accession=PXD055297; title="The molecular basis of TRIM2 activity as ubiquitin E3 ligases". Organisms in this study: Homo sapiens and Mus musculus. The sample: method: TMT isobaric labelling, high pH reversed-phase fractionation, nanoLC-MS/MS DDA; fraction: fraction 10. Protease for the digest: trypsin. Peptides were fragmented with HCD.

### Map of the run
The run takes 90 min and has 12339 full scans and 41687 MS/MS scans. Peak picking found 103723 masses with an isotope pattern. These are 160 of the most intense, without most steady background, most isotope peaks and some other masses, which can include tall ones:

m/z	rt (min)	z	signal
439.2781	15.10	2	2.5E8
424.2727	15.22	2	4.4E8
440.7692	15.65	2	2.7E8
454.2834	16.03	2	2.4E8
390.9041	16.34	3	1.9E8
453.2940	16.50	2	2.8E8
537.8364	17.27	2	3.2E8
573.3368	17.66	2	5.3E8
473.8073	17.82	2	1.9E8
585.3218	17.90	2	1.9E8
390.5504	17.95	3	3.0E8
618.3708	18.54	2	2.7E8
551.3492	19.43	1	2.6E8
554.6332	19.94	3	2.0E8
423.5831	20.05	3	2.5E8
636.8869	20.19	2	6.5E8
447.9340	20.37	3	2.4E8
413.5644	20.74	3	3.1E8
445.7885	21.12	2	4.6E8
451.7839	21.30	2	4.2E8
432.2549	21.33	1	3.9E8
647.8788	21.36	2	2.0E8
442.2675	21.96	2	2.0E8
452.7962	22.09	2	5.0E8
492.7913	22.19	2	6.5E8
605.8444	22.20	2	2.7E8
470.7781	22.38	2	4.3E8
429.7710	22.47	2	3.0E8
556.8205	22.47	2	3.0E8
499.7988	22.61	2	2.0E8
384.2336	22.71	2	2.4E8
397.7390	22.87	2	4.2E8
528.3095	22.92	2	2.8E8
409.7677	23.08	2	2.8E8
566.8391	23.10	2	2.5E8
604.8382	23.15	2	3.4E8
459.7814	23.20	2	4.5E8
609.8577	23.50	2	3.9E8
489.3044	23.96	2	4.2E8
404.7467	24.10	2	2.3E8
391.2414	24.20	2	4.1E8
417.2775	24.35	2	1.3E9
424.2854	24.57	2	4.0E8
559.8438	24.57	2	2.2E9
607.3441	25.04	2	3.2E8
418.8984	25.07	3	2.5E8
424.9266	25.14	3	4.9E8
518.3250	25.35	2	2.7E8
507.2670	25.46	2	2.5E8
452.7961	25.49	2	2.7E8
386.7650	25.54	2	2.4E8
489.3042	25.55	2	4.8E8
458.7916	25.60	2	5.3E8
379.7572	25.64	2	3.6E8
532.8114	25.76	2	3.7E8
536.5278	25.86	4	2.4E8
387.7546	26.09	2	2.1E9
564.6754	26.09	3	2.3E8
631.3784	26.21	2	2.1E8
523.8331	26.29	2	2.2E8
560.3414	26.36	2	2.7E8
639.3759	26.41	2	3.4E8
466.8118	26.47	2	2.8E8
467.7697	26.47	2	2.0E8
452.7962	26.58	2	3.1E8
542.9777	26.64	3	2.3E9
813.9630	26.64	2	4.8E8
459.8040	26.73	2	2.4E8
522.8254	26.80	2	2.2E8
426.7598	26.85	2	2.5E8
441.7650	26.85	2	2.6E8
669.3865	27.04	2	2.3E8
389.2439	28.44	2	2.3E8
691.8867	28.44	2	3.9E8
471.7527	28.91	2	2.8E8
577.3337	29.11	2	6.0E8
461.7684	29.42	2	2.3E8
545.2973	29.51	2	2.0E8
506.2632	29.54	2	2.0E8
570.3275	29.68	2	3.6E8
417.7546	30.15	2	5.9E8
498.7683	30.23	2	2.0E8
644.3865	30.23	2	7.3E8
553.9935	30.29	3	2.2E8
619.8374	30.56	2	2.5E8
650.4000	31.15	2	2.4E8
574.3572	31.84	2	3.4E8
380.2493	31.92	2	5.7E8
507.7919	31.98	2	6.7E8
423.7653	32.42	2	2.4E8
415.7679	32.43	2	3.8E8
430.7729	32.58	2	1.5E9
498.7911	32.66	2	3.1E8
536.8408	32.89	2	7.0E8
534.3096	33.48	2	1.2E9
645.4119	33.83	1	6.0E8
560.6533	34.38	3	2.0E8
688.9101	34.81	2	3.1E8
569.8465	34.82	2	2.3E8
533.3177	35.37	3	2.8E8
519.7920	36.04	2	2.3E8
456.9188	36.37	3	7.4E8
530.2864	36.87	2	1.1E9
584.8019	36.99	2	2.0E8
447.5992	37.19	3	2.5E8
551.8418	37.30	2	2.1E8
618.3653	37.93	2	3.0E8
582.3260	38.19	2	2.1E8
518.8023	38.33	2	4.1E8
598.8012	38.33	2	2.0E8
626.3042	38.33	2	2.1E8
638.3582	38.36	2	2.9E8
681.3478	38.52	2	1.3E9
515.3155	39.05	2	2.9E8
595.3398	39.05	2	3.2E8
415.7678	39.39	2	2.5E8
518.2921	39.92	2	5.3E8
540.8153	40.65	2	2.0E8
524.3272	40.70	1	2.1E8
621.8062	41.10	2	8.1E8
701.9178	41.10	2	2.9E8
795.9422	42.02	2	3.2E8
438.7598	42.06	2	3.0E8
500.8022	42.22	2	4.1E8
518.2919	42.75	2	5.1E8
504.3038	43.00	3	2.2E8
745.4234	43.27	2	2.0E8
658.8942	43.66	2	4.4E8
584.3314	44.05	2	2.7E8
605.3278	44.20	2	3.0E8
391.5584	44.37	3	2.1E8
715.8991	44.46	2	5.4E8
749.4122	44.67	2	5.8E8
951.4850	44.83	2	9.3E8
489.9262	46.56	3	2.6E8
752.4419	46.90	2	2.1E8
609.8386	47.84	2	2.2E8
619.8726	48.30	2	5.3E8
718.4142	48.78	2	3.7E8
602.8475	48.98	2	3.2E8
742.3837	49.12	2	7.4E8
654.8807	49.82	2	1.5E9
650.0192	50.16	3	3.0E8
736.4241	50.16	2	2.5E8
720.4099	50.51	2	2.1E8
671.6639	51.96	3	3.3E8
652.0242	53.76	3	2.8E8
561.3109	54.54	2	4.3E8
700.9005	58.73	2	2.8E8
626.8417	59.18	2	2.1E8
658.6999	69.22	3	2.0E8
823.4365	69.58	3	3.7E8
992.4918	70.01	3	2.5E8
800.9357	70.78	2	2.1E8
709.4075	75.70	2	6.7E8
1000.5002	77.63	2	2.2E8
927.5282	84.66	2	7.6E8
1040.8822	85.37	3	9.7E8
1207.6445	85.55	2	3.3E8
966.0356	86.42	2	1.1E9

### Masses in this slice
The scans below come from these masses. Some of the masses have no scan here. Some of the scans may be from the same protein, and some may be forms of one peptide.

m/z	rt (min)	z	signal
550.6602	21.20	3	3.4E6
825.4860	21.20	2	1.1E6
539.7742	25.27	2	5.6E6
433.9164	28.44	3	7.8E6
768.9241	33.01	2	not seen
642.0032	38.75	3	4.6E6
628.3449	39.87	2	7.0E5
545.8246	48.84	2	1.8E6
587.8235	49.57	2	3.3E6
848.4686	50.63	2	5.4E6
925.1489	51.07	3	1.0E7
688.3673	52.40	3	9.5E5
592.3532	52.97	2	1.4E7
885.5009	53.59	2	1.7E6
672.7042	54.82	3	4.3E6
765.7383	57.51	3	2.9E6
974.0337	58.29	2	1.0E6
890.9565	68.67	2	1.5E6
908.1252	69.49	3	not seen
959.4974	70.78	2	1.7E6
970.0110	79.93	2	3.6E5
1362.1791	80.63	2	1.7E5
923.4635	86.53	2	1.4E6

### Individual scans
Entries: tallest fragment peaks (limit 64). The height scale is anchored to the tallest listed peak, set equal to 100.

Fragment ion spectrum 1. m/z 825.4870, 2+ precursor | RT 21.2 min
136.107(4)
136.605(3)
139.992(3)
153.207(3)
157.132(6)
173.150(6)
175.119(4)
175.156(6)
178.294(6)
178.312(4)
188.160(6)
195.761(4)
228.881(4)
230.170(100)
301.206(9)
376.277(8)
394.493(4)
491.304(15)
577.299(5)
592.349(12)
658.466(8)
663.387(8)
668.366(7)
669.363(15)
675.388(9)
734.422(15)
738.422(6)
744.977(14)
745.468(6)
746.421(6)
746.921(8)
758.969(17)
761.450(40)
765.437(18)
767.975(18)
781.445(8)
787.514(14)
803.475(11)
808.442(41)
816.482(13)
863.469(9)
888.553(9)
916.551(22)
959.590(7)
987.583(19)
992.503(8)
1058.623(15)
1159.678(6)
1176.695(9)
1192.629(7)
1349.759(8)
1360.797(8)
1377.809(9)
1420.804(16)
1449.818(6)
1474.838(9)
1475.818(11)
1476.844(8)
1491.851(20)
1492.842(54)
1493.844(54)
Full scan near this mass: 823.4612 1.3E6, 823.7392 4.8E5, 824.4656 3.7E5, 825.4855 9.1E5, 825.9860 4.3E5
Labelled peaks: 230.170 is tag ion; 301.206 is b1; 491.304 is y2; 592.349 is y3; 658.466 is b2; 663.387 is y4; 675.388 is y8^2; 734.422 is y5; 758.969 is b8^2; 787.514 is b3; 816.482 is precursor-18^2; 863.469 is y6; 888.553 is a4; 916.551 is b4; 959.590 is a5; 987.583 is b5; 992.503 is y7; 1058.623 is b6; 1159.678 is b7; 1349.759 is y8
Best hit: (+229.16)-AK(+229.16)EEAATK(+229.16)D, 0.99
Source protein: DNA (cytosine-5)-methyltransferase 1 (Dnmt1, P13864)

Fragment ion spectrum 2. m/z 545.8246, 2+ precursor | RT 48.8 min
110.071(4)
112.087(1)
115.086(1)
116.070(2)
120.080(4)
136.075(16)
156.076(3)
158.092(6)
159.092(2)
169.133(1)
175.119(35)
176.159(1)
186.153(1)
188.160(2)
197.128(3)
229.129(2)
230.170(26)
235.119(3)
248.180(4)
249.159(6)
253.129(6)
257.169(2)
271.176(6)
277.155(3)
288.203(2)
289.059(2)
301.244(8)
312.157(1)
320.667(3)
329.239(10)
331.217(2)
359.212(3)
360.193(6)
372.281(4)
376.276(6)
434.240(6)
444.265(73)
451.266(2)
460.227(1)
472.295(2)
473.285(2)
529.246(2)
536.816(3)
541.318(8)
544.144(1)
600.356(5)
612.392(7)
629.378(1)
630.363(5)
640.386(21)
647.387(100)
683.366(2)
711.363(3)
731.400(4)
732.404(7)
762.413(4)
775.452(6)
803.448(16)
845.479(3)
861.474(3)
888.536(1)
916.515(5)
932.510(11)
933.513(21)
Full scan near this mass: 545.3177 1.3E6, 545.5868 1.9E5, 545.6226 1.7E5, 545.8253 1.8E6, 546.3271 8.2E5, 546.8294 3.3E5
Labelled peaks: 112.087 is imm(R-17); 136.075 is imm(Y); 158.092 is y1-17; 169.133 is int. PV-28; 175.119 is y1; 197.128 is int. PV; 230.170 is tag ion; 249.159 is int. YI-28; 271.176 is y2-17; 277.155 is int. YI; 288.203 is y2; 301.244 is a1; 312.157 is int. DPV; 329.239 is b1; 360.193 is int. PVY; 434.240 is y3-17; 444.265 is b2; 451.266 is y3; 536.816 is precursor-18^2; 541.318 is b3; 612.392 is a4; 630.363 is y5-17; 640.386 is b4; 647.387 is y5; 762.413 is y6; 775.452 is a5; 803.448 is b5
Best hit: (+229.16)-VDPVYIR, 0.99
Source protein: Acetyl-CoA carboxylase 1 (Acaca, Q5SWU9)

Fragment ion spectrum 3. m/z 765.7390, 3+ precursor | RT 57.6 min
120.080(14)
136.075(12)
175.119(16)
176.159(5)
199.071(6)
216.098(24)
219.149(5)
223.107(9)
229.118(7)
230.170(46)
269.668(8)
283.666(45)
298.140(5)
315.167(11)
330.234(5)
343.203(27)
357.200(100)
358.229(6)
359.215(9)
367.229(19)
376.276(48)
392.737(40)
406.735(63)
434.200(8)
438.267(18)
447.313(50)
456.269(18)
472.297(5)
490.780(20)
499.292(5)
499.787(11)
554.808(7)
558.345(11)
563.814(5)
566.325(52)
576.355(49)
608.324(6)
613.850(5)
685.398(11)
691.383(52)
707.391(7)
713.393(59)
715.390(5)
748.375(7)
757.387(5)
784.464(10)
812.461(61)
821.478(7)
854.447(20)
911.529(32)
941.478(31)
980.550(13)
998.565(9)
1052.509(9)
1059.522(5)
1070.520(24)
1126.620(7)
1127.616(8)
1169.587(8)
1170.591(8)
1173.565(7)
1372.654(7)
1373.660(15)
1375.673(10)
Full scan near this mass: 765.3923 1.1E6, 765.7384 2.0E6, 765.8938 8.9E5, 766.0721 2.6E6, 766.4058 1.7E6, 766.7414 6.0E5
Labelled peaks: 120.080 is imm(F); 136.075 is imm(Y); 216.098 is int. SQ; 229.118 is int. VE; 230.170 is tag ion; 283.666 is b3^2; 315.167 is int. VSQ; 357.200 is b4^2; 367.229 is b1; 376.276 is y1; 406.735 is b5^2; 438.267 is b2; 447.313 is y2; 456.269 is b6^2; 490.780 is b7-18^2; 499.787 is b7^2; 554.808 is b8-18^2; 558.345 is y3-18; 563.814 is b8^2; 566.325 is b3; 576.355 is y3; 685.398 is a4; 691.383 is y4; 713.393 is b4; 784.464 is a5; 812.461 is b5; 854.447 is y5; 911.529 is b6; 941.478 is y6; 980.550 is b7-18; 998.565 is b7; 1052.509 is y7-18; 1070.520 is y7; 1126.620 is b8; 1127.616 is b8+i; 1169.587 is y8; 1170.591 is y8+i
Best hit: (+229.16)-HAQFVVSQVESYDEAK(+229.16), 0.99
Source protein: DNA (cytosine-5)-methyltransferase 1 (Dnmt1, P13864)

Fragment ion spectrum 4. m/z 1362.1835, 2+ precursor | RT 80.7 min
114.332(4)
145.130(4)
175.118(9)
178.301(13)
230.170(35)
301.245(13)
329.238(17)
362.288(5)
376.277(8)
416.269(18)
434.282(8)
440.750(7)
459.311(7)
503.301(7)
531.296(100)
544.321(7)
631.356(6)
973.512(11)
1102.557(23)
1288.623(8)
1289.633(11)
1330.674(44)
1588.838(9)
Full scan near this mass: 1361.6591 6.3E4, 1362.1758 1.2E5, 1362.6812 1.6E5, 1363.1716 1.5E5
Labelled peaks: 175.118 is y1; 230.170 is tag ion; 301.245 is a1; 329.238 is b1; 416.269 is b2; 503.301 is a3; 531.296 is b3; 544.321 is y5; 973.512 is y9; 1102.557 is y10; 1288.623 is y12; 1289.633 is y12+i
Best hit: (+229.16)-VSN(+0.98)GAGSM(+15.99)SVSLVADENPFAQGALR, 0.80; alternatively (+229.16)-VSNGAGSM(+15.99)SVSLVADENPFAQGALR selected as M+1, 0.05
Source protein: Gelsolin (Gsn, P13020)

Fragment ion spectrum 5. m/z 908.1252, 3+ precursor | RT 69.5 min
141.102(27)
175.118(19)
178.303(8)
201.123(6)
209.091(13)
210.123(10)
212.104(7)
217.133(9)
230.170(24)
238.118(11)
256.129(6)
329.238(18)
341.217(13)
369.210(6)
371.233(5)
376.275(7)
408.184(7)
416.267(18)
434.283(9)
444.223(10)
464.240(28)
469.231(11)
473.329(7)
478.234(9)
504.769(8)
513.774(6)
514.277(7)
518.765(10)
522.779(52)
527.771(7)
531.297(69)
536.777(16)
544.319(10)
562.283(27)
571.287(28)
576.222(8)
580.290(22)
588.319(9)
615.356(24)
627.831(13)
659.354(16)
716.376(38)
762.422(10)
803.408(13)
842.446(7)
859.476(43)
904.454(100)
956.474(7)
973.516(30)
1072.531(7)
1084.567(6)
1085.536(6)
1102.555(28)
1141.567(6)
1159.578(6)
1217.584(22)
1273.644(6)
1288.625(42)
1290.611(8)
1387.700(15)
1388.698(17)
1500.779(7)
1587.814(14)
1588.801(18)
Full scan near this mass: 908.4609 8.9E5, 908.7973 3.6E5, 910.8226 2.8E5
Labelled peaks: 175.118 is y1; 230.170 is tag ion; 329.238 is b1; 416.267 is b2; 444.223 is int. PFAQ; 544.319 is y5; 615.356 is y6; 762.422 is y7; 842.446 is y8-17; 859.476 is y8; 973.516 is y9; 1085.536 is y10-17; 1102.555 is y10; 1217.584 is y11; 1288.625 is y12; 1387.700 is y13; 1388.698 is y13+i; 1500.779 is y14; 1587.814 is y15
Best hit: (+229.16)-VSNGAGSM(+15.99)SVSLVADENPFAQGALR, 0.99
Source protein: Gelsolin (Gsn, P13020)

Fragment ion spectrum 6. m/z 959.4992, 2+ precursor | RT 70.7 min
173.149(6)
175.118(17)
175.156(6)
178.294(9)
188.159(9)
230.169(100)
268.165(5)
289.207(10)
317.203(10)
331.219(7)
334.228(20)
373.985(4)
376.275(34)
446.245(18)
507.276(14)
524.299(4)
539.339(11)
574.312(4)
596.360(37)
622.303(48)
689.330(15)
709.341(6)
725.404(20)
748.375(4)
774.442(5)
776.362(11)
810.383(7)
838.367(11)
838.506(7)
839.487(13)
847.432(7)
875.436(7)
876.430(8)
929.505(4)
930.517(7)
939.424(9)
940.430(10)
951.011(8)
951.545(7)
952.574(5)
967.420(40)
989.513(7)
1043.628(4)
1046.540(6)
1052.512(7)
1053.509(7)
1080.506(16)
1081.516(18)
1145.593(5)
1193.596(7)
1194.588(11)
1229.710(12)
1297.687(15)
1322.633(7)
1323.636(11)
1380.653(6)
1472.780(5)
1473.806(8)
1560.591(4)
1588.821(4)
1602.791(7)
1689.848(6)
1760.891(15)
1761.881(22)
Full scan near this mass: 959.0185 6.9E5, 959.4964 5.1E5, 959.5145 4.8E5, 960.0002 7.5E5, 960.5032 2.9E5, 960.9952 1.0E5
Labelled peaks: 230.169 is tag ion; 289.207 is a1; 317.203 is b1; 376.275 is y1; 507.276 is b2; 539.339 is y2; 596.360 is y3; 622.303 is b3; 709.341 is b4; 725.404 is y4; 939.424 is a6; 940.430 is a6+i; 967.420 is b6; 1052.512 is a7; 1053.509 is a7+i; 1080.506 is b7; 1081.516 is b7+i; 1193.596 is b8; 1322.633 is b9; 1323.636 is b9+i
Best hit: (+229.16)-SW(+3.99)DSEEILEGYK(+229.16), 0.90
Source protein: Asparagine--tRNA ligase, cytoplasmic (Nars1, Q8BP47)

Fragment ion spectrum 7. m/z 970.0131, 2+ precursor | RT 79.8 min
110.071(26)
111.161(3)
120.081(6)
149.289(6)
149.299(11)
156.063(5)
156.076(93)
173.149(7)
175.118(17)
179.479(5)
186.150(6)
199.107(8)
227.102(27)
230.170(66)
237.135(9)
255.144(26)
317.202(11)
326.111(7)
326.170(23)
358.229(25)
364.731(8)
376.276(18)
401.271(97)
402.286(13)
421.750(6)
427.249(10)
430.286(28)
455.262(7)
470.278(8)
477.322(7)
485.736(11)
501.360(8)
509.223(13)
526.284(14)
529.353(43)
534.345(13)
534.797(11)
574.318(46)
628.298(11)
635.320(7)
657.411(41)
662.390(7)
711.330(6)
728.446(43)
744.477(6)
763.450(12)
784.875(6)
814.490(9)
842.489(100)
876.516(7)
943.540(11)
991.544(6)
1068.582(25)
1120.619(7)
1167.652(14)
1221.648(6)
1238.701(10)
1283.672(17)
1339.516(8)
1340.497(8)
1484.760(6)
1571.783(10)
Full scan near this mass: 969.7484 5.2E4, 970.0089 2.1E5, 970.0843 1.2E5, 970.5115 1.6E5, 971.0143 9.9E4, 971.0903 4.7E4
Labelled peaks: 110.071 is imm(H); 156.076 is y1; 199.107 is int. PE-28; 227.102 is int. PE; 230.170 is tag ion; 237.135 is y2-18; 255.144 is y2; 317.202 is b1; 326.170 is int. PEV; 402.286 is a2; 430.286 is b2; 455.262 is y4; 501.360 is a3; 529.353 is b3; 657.411 is b4; 728.446 is b5; 814.490 is a6; 842.489 is b6; 1068.582 is b8; 1167.652 is b9; 1238.701 is b10; 1484.760 is b12; 1571.783 is b13
Best hit: (+229.16)-SLVQANPEVAMDSIVH, 0.99
Source protein: Acetyl-CoA carboxylase 1 (Acaca, Q5SWU9)

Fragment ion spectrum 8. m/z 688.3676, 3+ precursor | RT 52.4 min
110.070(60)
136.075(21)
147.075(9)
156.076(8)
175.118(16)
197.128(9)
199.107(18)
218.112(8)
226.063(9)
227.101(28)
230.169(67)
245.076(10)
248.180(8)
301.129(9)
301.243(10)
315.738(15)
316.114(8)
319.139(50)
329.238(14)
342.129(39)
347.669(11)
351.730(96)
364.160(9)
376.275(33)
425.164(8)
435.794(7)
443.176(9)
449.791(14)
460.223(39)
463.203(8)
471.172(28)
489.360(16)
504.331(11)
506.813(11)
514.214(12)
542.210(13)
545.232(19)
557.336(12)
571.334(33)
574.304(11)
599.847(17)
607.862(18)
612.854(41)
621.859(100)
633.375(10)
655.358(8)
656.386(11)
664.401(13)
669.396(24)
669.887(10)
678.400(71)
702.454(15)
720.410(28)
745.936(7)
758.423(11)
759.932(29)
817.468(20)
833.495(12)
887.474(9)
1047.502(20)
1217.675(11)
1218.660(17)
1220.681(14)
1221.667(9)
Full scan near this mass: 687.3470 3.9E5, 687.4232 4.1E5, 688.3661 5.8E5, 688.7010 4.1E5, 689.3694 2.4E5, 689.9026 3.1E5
Labelled peaks: 110.070 is imm(H); 136.075 is imm(Y); 197.128 is int. PV; 199.107 is int. PE-28; 227.101 is int. PE; 230.169 is tag ion; 301.129 is y2-18; 319.139 is y2; 351.730 is b2^2; 364.160 is int. PEH; 449.791 is b4^2; 506.813 is b5^2; 545.232 is y4; 571.334 is b6^2; 612.854 is b7-18^2; 621.859 is b7^2; 669.396 is b8-18^2; 669.887 is b8-17^2; 678.400 is b8^2; 702.454 is b2; 759.932 is b9^2
Best hit: (+229.16)-K(+229.16)DPVNETLYPEHY, 0.99
Source protein: DNA (cytosine-5)-methyltransferase 1 (Dnmt1, P13864)

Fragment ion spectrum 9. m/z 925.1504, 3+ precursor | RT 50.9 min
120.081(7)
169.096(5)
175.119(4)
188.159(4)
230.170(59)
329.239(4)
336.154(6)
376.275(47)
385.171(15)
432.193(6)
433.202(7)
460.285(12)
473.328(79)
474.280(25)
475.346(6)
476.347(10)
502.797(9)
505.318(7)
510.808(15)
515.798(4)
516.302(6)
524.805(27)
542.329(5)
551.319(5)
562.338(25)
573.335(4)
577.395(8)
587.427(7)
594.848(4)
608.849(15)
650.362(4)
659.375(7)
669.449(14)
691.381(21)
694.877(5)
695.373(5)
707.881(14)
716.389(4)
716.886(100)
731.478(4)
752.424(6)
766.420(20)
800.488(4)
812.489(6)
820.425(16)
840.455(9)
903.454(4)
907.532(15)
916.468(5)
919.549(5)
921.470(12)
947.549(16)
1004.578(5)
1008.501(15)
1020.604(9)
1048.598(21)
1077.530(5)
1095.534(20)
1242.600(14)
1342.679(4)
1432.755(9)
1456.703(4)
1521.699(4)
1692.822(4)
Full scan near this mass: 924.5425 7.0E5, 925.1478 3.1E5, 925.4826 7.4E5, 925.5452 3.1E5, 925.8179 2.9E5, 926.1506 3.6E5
Labelled peaks: 120.081 is imm(F); 169.096 is int. PA; 230.170 is tag ion; 376.275 is y1; 385.171 is int. PATD; 474.280 is b5^2; 505.318 is y2; 515.798 is b6-18^2; 524.805 is b6^2; 562.338 is y3; 573.335 is b7^2; 587.427 is b1; 608.849 is b8^2; 650.362 is b9-18^2; 659.375 is b9^2; 691.381 is y4; 707.881 is b10-18^2; 716.886 is b10^2; 731.478 is b3; 766.420 is b11^2; 820.425 is y5; 903.454 is y6-18; 921.470 is y6; 947.549 is b5; 1008.501 is y7; 1020.604 is a6; 1048.598 is b6; 1077.530 is y8-18; 1095.534 is y8; 1242.600 is y9; 1432.755 is b10; 1456.703 is y11
Best hit: (+229.16)-K(+229.16)GSSETPATDVFSSTEEGEK(+229.16), 0.99
Source protein: 26S proteasome non-ATPase regulatory subunit 12 (Psmd12, Q9D8W5)

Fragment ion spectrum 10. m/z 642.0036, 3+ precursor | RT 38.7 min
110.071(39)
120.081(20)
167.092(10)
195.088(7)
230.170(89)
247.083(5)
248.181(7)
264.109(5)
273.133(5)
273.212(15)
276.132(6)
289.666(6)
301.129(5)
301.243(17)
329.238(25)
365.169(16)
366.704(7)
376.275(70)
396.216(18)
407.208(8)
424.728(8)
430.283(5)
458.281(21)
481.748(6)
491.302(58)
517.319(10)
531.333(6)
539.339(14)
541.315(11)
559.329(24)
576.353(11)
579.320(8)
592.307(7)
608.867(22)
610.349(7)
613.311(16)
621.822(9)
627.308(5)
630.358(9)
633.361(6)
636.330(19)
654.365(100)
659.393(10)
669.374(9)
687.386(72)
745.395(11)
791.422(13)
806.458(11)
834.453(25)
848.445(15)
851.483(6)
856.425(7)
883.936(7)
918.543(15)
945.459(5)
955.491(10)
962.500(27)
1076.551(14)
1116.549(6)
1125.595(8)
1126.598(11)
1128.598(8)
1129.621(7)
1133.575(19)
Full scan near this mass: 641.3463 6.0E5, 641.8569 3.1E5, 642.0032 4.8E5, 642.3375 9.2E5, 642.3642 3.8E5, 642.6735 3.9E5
Labelled peaks: 110.071 is imm(H); 120.081 is imm(F); 167.092 is int. GH-28; 195.088 is int. GH; 230.170 is tag ion; 273.133 is int. HY-28; 276.132 is int. QF; 301.129 is int. HY; 301.243 is a1; 329.238 is b1; 376.275 is y1; 396.216 is y4^2; 424.728 is y5^2; 430.283 is a2; 458.281 is b2; 481.748 is y6^2; 491.302 is y2; 531.333 is a3; 541.315 is b3-18; 559.329 is b3; 627.308 is b9-17^2; 636.330 is precursor-17^3; 654.365 is y3; 659.393 is a4; 669.374 is b4-18; 687.386 is b4; 791.422 is y4; 806.458 is a5; 834.453 is b5; 848.445 is y5; 945.459 is y6-17; 962.500 is precursor^2; 1076.551 is b7; 1116.549 is b8-17; 1133.575 is b8
Best hit: (+229.16)-VETQFQNGHYDK(+229.16), 0.99
Source protein: Acetyl-CoA carboxylase 1 (Acaca, Q5SWU9)

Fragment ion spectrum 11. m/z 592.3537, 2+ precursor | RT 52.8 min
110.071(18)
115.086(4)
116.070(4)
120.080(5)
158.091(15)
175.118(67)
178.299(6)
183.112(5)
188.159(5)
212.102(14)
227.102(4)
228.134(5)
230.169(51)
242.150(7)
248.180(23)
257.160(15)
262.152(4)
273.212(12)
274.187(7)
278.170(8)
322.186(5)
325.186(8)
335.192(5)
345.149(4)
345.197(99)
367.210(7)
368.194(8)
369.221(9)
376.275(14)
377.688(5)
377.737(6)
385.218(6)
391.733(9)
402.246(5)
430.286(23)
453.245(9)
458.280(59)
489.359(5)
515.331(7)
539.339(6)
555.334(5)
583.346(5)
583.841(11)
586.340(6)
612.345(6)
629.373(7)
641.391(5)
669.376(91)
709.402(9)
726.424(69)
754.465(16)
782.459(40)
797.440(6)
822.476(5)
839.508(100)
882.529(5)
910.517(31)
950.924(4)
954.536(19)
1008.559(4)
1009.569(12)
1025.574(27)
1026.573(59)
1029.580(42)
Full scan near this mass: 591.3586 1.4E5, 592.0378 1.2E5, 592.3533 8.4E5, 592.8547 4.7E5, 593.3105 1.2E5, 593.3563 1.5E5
Labelled peaks: 158.091 is y1-17; 175.118 is y1; 212.102 is int. PN; 228.134 is int. NI; 230.169 is tag ion; 242.150 is int. IQ; 257.160 is y2-17; 274.187 is y2; 325.186 is int. LPN; 345.197 is b1; 385.218 is y3-17; 402.246 is y3; 430.286 is a2; 453.245 is int. PNIQ; 458.280 is b2; 515.331 is y4; 555.334 is b3; 583.346 is precursor-18^2; 583.841 is precursor-17^2; 612.345 is y5-17; 629.373 is y5; 669.376 is b4; 709.402 is y6-17; 726.424 is y6; 754.465 is a5; 782.459 is b5; 822.476 is y7-17; 839.508 is y7; 882.529 is a6; 910.517 is b6
Best hit: (+229.16)-DLPNIQVR, 0.99
Source protein: DNA (cytosine-5)-methyltransferase 1 (Dnmt1, P13864)

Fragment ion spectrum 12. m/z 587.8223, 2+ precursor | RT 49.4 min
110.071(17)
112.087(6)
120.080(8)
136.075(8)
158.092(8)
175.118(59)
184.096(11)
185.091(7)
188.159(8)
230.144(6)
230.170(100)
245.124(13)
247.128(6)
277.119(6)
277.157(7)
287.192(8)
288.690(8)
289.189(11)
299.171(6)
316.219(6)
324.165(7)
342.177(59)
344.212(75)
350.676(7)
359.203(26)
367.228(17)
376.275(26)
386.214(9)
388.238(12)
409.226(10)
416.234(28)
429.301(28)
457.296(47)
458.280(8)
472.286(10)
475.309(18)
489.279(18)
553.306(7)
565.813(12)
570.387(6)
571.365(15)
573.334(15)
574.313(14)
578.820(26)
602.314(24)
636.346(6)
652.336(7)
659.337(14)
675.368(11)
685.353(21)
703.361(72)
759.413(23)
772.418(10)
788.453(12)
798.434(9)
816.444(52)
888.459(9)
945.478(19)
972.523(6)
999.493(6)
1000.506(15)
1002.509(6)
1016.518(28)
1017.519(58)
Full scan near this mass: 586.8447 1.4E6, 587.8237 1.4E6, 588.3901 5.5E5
Labelled peaks: 112.087 is imm(R-17); 158.092 is y1-17; 175.118 is y1; 185.091 is int. PS; 230.170 is tag ion; 245.124 is y2-17; 287.192 is b1; 342.177 is y3-17; 359.203 is y3; 388.238 is a2; 416.234 is b2; 472.286 is y4; 573.334 is y5; 574.313 is a3; 578.820 is precursor-18^2; 602.314 is b3; 675.368 is a4; 685.353 is b4-18; 703.361 is b4; 759.413 is y6; 788.453 is a5; 798.434 is b5-18; 816.444 is b5; 888.459 is y7
Best hit: (+229.16)-GEWTLPSR, 0.99
Source protein: Palmitoyl-protein thioesterase ABHD10, mitochondrial (Abhd10, Q6PE15)

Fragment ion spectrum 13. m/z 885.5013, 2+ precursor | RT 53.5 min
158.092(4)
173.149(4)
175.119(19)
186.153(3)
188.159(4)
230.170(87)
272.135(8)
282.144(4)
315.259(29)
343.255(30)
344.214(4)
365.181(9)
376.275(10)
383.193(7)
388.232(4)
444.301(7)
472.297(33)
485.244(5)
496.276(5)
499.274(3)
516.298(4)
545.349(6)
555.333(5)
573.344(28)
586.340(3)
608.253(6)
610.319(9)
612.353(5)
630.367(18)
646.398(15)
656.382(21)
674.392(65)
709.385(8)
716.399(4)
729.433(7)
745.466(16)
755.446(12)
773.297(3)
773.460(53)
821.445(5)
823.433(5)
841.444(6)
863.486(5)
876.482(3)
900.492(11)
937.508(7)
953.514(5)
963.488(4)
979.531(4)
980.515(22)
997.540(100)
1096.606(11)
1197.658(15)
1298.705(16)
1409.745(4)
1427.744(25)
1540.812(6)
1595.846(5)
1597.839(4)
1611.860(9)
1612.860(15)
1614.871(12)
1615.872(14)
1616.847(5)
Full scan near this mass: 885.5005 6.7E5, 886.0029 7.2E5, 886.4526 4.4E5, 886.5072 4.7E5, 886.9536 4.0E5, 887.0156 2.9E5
Labelled peaks: 158.092 is y1-17; 175.119 is y1; 230.170 is tag ion; 272.135 is y2-17; 282.144 is int. PPS; 315.259 is a1; 343.255 is b1; 383.193 is int. PPST; 388.232 is y3; 444.301 is a2; 472.297 is b2; 485.244 is y4-17; 496.276 is int. PPSTI; 499.274 is y9^2; 545.349 is a3; 555.333 is b3-18; 573.344 is b3; 610.319 is int. PPSTIN; 646.398 is a4; 656.382 is b4-18; 674.392 is b4; 716.399 is y6; 745.466 is a5; 755.446 is b5-18; 773.460 is b5; 900.492 is y8; 979.531 is y9-18; 980.515 is y9-17; 997.540 is y9; 1096.606 is y10; 1197.658 is y11; 1298.705 is y12; 1409.745 is y13-18; 1427.744 is y13
Best hit: (+229.16)-IETTVPPSTINVNR, 0.99
Source protein: DNA (cytosine-5)-methyltransferase 1 (Dnmt1, P13864)

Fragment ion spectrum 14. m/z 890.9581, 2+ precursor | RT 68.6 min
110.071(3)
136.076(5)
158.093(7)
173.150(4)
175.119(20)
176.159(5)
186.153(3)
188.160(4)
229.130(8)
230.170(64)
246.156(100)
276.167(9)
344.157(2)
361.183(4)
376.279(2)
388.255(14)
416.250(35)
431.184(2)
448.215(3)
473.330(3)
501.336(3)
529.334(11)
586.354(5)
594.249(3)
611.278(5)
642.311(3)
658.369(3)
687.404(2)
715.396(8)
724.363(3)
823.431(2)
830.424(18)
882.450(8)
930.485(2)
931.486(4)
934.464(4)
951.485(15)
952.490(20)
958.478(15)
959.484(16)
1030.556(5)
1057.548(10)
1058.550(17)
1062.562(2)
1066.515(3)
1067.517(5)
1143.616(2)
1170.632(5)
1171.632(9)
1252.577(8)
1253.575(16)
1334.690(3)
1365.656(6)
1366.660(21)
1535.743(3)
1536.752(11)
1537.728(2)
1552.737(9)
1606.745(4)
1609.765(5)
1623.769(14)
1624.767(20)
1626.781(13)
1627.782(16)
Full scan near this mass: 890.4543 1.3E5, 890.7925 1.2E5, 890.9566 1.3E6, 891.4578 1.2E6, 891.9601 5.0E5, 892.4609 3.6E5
Labelled peaks: 136.076 is imm(Y); 158.093 is y1-17; 175.119 is y1; 229.130 is y2-17; 230.170 is tag ion; 246.156 is y2; 344.157 is y3-17; 361.183 is y3; 388.255 is a1; 416.250 is b1; 431.184 is y4-17; 448.215 is y4; 501.336 is a2; 529.334 is b2; 586.354 is b3; 594.249 is y5-17; 611.278 is y5; 687.404 is a4; 715.396 is b4; 724.363 is y6; 823.431 is y7; 830.424 is b5; 882.450 is precursor-17^2; 930.485 is a6; 934.464 is y8-17; 951.485 is y8; 958.478 is b6; 959.484 is b6+i; 1057.548 is b7; 1066.515 is y9; 1170.632 is b8; 1252.577 is y11; 1365.656 is y12; 1535.743 is b11
Best hit: (+229.16)-WLGEDQVIYSDAR, 0.99
Source protein: C-type mannose receptor 2 (Mrc2, Q64449)

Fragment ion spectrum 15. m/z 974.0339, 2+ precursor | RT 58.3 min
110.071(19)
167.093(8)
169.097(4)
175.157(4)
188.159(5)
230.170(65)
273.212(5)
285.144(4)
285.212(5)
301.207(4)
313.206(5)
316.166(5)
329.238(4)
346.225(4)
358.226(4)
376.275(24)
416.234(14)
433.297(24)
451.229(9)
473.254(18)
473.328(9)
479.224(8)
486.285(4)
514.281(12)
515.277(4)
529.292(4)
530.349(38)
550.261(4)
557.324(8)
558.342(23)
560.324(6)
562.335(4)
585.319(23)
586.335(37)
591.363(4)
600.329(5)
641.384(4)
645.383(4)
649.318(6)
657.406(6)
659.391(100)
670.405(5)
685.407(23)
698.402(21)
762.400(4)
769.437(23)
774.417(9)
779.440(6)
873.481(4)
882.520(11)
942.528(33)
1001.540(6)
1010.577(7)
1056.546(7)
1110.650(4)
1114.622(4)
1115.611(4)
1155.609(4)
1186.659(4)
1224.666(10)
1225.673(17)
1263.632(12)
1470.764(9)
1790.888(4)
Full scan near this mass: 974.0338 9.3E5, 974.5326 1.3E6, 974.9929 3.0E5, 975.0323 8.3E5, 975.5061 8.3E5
Labelled peaks: 230.170 is tag ion; 376.275 is y1; 433.297 is y2; 514.281 is b3-64; 562.335 is y3; 585.319 is b4-64; 641.384 is y4-18; 649.318 is b4; 659.391 is y4; 685.407 is y11^2; 698.402 is b5-64; 762.400 is b5; 769.437 is b6-64; 774.417 is y5; 873.481 is y6; 882.520 is b7-64; 1001.540 is y7; 1010.577 is b8-64; 1114.622 is y8
Best hit: (+229.16)-M(+15.99)SNALAIQVDPEGK(+229.16), 0.99
Source protein: SNW domain-containing protein 1 (Snw1, Q9CSN1)

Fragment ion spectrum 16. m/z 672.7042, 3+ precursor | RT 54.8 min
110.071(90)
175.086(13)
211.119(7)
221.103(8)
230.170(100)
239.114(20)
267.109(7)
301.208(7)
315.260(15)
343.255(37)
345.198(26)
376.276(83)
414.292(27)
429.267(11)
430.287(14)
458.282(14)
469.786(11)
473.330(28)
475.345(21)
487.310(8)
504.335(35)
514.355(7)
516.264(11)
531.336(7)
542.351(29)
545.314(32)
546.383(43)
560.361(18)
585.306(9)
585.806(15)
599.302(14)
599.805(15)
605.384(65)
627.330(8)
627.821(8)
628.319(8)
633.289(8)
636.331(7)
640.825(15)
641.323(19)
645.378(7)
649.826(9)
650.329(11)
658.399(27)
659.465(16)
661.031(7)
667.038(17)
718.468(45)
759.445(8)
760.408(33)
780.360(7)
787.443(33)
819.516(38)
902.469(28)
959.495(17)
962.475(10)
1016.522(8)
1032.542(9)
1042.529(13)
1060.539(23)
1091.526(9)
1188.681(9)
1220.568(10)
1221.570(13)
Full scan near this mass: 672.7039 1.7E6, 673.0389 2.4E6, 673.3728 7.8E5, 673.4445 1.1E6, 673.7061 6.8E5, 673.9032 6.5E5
Labelled peaks: 110.071 is imm(H); 211.119 is int. TH-28; 221.103 is int. TH-18; 230.170 is tag ion; 239.114 is int. TH; 345.198 is b1; 376.276 is y1; 430.287 is a2; 458.282 is b2; 469.786 is y6-18^2; 487.310 is y2-17; 504.335 is y2; 545.314 is b3; 599.302 is b9^2; 599.805 is b9^2+i; 605.384 is y3; 640.825 is b10-18^2; 641.323 is b10-18^2+i; 649.826 is b10^2; 650.329 is b10^2+i; 658.399 is b4; 667.038 is precursor-17^3; 718.468 is y4; 759.445 is a5; 787.443 is b5; 819.516 is y5; 902.469 is b6; 959.495 is b7; 1032.542 is a8; 1042.529 is b8-18; 1060.539 is b8
Best hit: (+229.16)-DLSLEN(+0.98)GTHTLTQK(+229.16), 0.99
Source protein: DNA (cytosine-5)-methyltransferase 1 (Dnmt1, P13864)

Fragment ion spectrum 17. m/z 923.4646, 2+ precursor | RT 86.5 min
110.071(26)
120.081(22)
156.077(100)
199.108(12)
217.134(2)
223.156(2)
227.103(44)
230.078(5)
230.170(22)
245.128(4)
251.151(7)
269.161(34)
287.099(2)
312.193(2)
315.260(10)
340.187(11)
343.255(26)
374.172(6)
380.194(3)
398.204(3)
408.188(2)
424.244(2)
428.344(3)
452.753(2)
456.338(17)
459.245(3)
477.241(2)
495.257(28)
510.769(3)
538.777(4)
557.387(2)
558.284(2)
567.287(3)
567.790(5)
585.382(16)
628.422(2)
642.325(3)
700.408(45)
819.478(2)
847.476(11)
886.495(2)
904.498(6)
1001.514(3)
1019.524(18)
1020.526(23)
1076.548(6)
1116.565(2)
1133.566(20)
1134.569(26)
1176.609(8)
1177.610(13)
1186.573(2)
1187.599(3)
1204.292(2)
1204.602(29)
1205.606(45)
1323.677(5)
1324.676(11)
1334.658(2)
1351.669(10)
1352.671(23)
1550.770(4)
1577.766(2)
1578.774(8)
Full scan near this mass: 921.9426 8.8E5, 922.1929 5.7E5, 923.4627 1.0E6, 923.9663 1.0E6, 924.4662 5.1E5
Labelled peaks: 110.071 is imm(H); 120.081 is imm(F); 156.077 is y1; 199.108 is int. PE-28; 217.134 is int. FP-28; 227.103 is int. PE; 230.078 is int. GDG; 230.170 is tag ion; 245.128 is int. FP; 251.151 is y2-18; 269.161 is y2; 287.099 is int. GDGG; 315.260 is a1; 340.187 is int. PEI; 343.255 is b1; 374.172 is int. FPE; 380.194 is y3-18; 398.204 is y3; 428.344 is a2; 456.338 is b2; 477.241 is y4-18; 495.257 is y4; 557.387 is a3; 585.382 is b3; 642.325 is y5; 700.408 is b4; 819.478 is a5; 847.476 is b5; 886.495 is b6-18; 904.498 is b6; 1001.514 is b7-18; 1019.524 is b7; 1076.548 is b8; 1133.566 is b9; 1134.569 is b9+i; 1176.609 is a10; 1204.602 is b10; 1323.677 is a11; 1351.669 is b11; 1577.766 is b13
Best hit: (+229.16)-LLEDFGDGGAFPEIH, 0.99
Source protein: SNW domain-containing protein 1 (Snw1, Q9CSN1)

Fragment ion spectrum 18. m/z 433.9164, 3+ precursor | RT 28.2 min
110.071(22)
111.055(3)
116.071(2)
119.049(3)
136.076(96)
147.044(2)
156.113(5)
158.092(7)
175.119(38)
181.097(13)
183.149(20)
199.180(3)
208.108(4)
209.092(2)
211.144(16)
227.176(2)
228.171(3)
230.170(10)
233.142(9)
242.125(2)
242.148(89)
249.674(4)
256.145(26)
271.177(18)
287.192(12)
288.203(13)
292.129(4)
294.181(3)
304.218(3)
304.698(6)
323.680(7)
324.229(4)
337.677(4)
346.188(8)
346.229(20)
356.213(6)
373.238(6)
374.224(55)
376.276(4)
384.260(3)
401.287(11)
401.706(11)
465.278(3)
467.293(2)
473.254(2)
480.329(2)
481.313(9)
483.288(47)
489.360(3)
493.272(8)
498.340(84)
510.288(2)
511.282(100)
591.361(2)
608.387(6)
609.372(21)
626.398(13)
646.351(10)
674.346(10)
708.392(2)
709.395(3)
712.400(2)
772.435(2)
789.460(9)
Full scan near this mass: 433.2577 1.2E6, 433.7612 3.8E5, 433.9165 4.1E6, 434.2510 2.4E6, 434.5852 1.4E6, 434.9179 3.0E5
Labelled peaks: 110.071 is imm(H); 136.076 is imm(Y); 158.092 is y1-17; 175.119 is y1; 183.149 is int. PI-28; 199.180 is int. IL-28; 211.144 is int. PI; 227.176 is int. IL; 230.170 is tag ion; 249.674 is y4^2; 256.145 is b3^2; 271.177 is y2-17; 287.192 is b1; 288.203 is y2; 292.129 is int. YQ; 324.229 is int. PIL; 337.677 is b4^2; 346.229 is a2; 356.213 is b2-18; 374.224 is b2; 384.260 is y3-17; 401.287 is y3; 401.706 is b5^2; 480.329 is y4-18; 481.313 is y4-17; 483.288 is a3; 493.272 is b3-18; 498.340 is y4; 511.282 is b3; 609.372 is y5-17; 626.398 is y5; 646.351 is a4; 674.346 is b4; 772.435 is y6-17; 789.460 is y6
Best hit: (+229.16)-GSHYQPILR, 0.99
Source protein: DNA (cytosine-5)-methyltransferase 1 (Dnmt1, P13864)

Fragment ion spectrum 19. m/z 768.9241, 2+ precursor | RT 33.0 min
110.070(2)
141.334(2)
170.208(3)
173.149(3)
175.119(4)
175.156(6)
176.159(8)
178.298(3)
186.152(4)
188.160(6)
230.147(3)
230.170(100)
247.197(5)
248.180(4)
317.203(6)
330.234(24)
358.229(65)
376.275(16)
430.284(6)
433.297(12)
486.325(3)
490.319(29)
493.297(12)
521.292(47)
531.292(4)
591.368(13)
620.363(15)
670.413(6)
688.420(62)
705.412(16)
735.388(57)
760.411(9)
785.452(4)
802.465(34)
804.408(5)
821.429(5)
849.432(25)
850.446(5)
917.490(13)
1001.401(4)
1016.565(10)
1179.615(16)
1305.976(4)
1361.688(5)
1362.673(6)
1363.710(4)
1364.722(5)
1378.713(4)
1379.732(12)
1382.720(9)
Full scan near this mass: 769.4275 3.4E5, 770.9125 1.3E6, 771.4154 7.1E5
Labelled peaks: 230.170 is tag ion; 330.234 is a1; 358.229 is b1; 376.275 is y1; 433.297 is y2; 490.319 is y3; 493.297 is a2; 521.292 is b2; 591.368 is y4; 620.363 is b3; 670.413 is y5-18; 688.420 is y5; 735.388 is b4; 760.411 is precursor-17^2; 802.465 is y6; 849.432 is b5; 917.490 is y7; 1016.565 is y8; 1179.615 is y9
Best hit: (+229.16)-QYVDNPTGGK(+229.16), 0.99
Source protein: Mediator of RNA polymerase II transcription subunit 13-like (Med13l, Q6JPI3)

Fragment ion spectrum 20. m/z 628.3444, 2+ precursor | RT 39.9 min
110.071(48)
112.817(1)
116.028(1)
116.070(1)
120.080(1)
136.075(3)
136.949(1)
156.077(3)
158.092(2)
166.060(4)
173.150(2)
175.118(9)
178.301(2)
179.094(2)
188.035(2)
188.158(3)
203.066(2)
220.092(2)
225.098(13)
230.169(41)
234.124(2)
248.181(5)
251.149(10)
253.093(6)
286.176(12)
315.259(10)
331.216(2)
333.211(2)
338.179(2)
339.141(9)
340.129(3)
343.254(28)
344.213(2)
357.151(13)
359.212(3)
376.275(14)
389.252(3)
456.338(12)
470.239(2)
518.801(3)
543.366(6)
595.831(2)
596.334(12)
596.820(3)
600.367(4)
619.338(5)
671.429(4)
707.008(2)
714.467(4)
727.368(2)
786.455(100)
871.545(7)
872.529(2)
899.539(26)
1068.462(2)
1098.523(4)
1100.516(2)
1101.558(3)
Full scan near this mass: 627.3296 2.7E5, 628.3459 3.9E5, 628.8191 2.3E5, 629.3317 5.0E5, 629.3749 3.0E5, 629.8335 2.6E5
Labelled peaks: 110.071 is imm(H); 203.066 is y2-17; 220.092 is y2; 225.098 is int. HS; 230.169 is tag ion; 251.149 is int. IH; 315.259 is a1; 339.141 is y3-18; 343.254 is b1; 357.151 is y3; 456.338 is b2; 470.239 is y4; 518.801 is b7^2; 543.366 is b3; 619.338 is precursor-18^2; 671.429 is b4; 786.455 is b5; 871.545 is a6; 899.539 is b6
Best hit: (+229.16)-LISQDIHSN, 0.99
Source protein: 60S ribosomal export protein NMD3 (Nmd3, Q99L48)

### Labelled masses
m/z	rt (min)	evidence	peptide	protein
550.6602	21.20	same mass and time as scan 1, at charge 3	(+229.16)-AK(+229.16)EEAATK(+229.16)D	Dnmt1
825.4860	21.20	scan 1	(+229.16)-AK(+229.16)EEAATK(+229.16)D	Dnmt1
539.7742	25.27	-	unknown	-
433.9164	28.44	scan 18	(+229.16)-GSHYQPILR	Dnmt1
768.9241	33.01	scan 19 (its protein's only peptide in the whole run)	(+229.16)-QYVDNPTGGK(+229.16)	Med13l (rests on one peptide)
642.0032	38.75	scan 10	(+229.16)-VETQFQNGHYDK(+229.16)	Acaca
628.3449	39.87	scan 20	(+229.16)-LISQDIHSN	Nmd3
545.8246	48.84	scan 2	(+229.16)-VDPVYIR	Acaca
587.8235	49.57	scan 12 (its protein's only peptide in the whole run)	(+229.16)-GEWTLPSR	Abhd10 (rests on one peptide)
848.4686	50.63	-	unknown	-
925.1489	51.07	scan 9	(+229.16)-K(+229.16)GSSETPATDVFSSTEEGEK(+229.16)	Psmd12
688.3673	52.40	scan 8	(+229.16)-K(+229.16)DPVNETLYPEHY	Dnmt1
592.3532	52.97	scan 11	(+229.16)-DLPNIQVR	Dnmt1
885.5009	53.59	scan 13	(+229.16)-IETTVPPSTINVNR	Dnmt1
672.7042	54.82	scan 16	(+229.16)-DLSLEN(+0.98)GTHTLTQK(+229.16)	Dnmt1
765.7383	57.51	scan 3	(+229.16)-HAQFVVSQVESYDEAK(+229.16)	Dnmt1
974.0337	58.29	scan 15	(+229.16)-M(+15.99)SNALAIQVDPEGK(+229.16)	Snw1
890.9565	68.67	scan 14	(+229.16)-WLGEDQVIYSDAR	Mrc2
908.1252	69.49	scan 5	(+229.16)-VSNGAGSM(+15.99)SVSLVADENPFAQGALR	Gsn
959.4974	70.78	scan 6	(+229.16)-SW(+3.99)DSEEILEGYK(+229.16)	Nars1
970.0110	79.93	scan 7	(+229.16)-SLVQANPEVAMDSIVH	Acaca
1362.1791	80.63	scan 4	(+229.16)-VSN(+0.98)GAGSM(+15.99)SVSLVADENPFAQGALR (uncertain)	Gsn
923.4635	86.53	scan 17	(+229.16)-LLEDFGDGGAFPEIH	Snw1

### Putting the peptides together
- Scans 1, 3, 8, 11, 13, 16 and 18: 7 peptides of DNA (cytosine-5)-methyltransferase 1 (Dnmt1, P13864). These scans cover residues 89-102, 537-550, 559-574, 965-977, 1405-1413, 1441-1448 and 1612-1620 of its 1620 residues.
- Scans 2, 7 and 10: 3 peptides of Acetyl-CoA carboxylase 1 (Acaca, Q5SWU9). These scans cover residues 996-1007, 2139-2145 and 2305-2320 of its 2345 residues.
- Scans 15 and 17: 2 peptides of SNW domain-containing protein 1 (Snw1, Q9CSN1). These scans cover residues 54-68 and 82-95 of its 536 residues.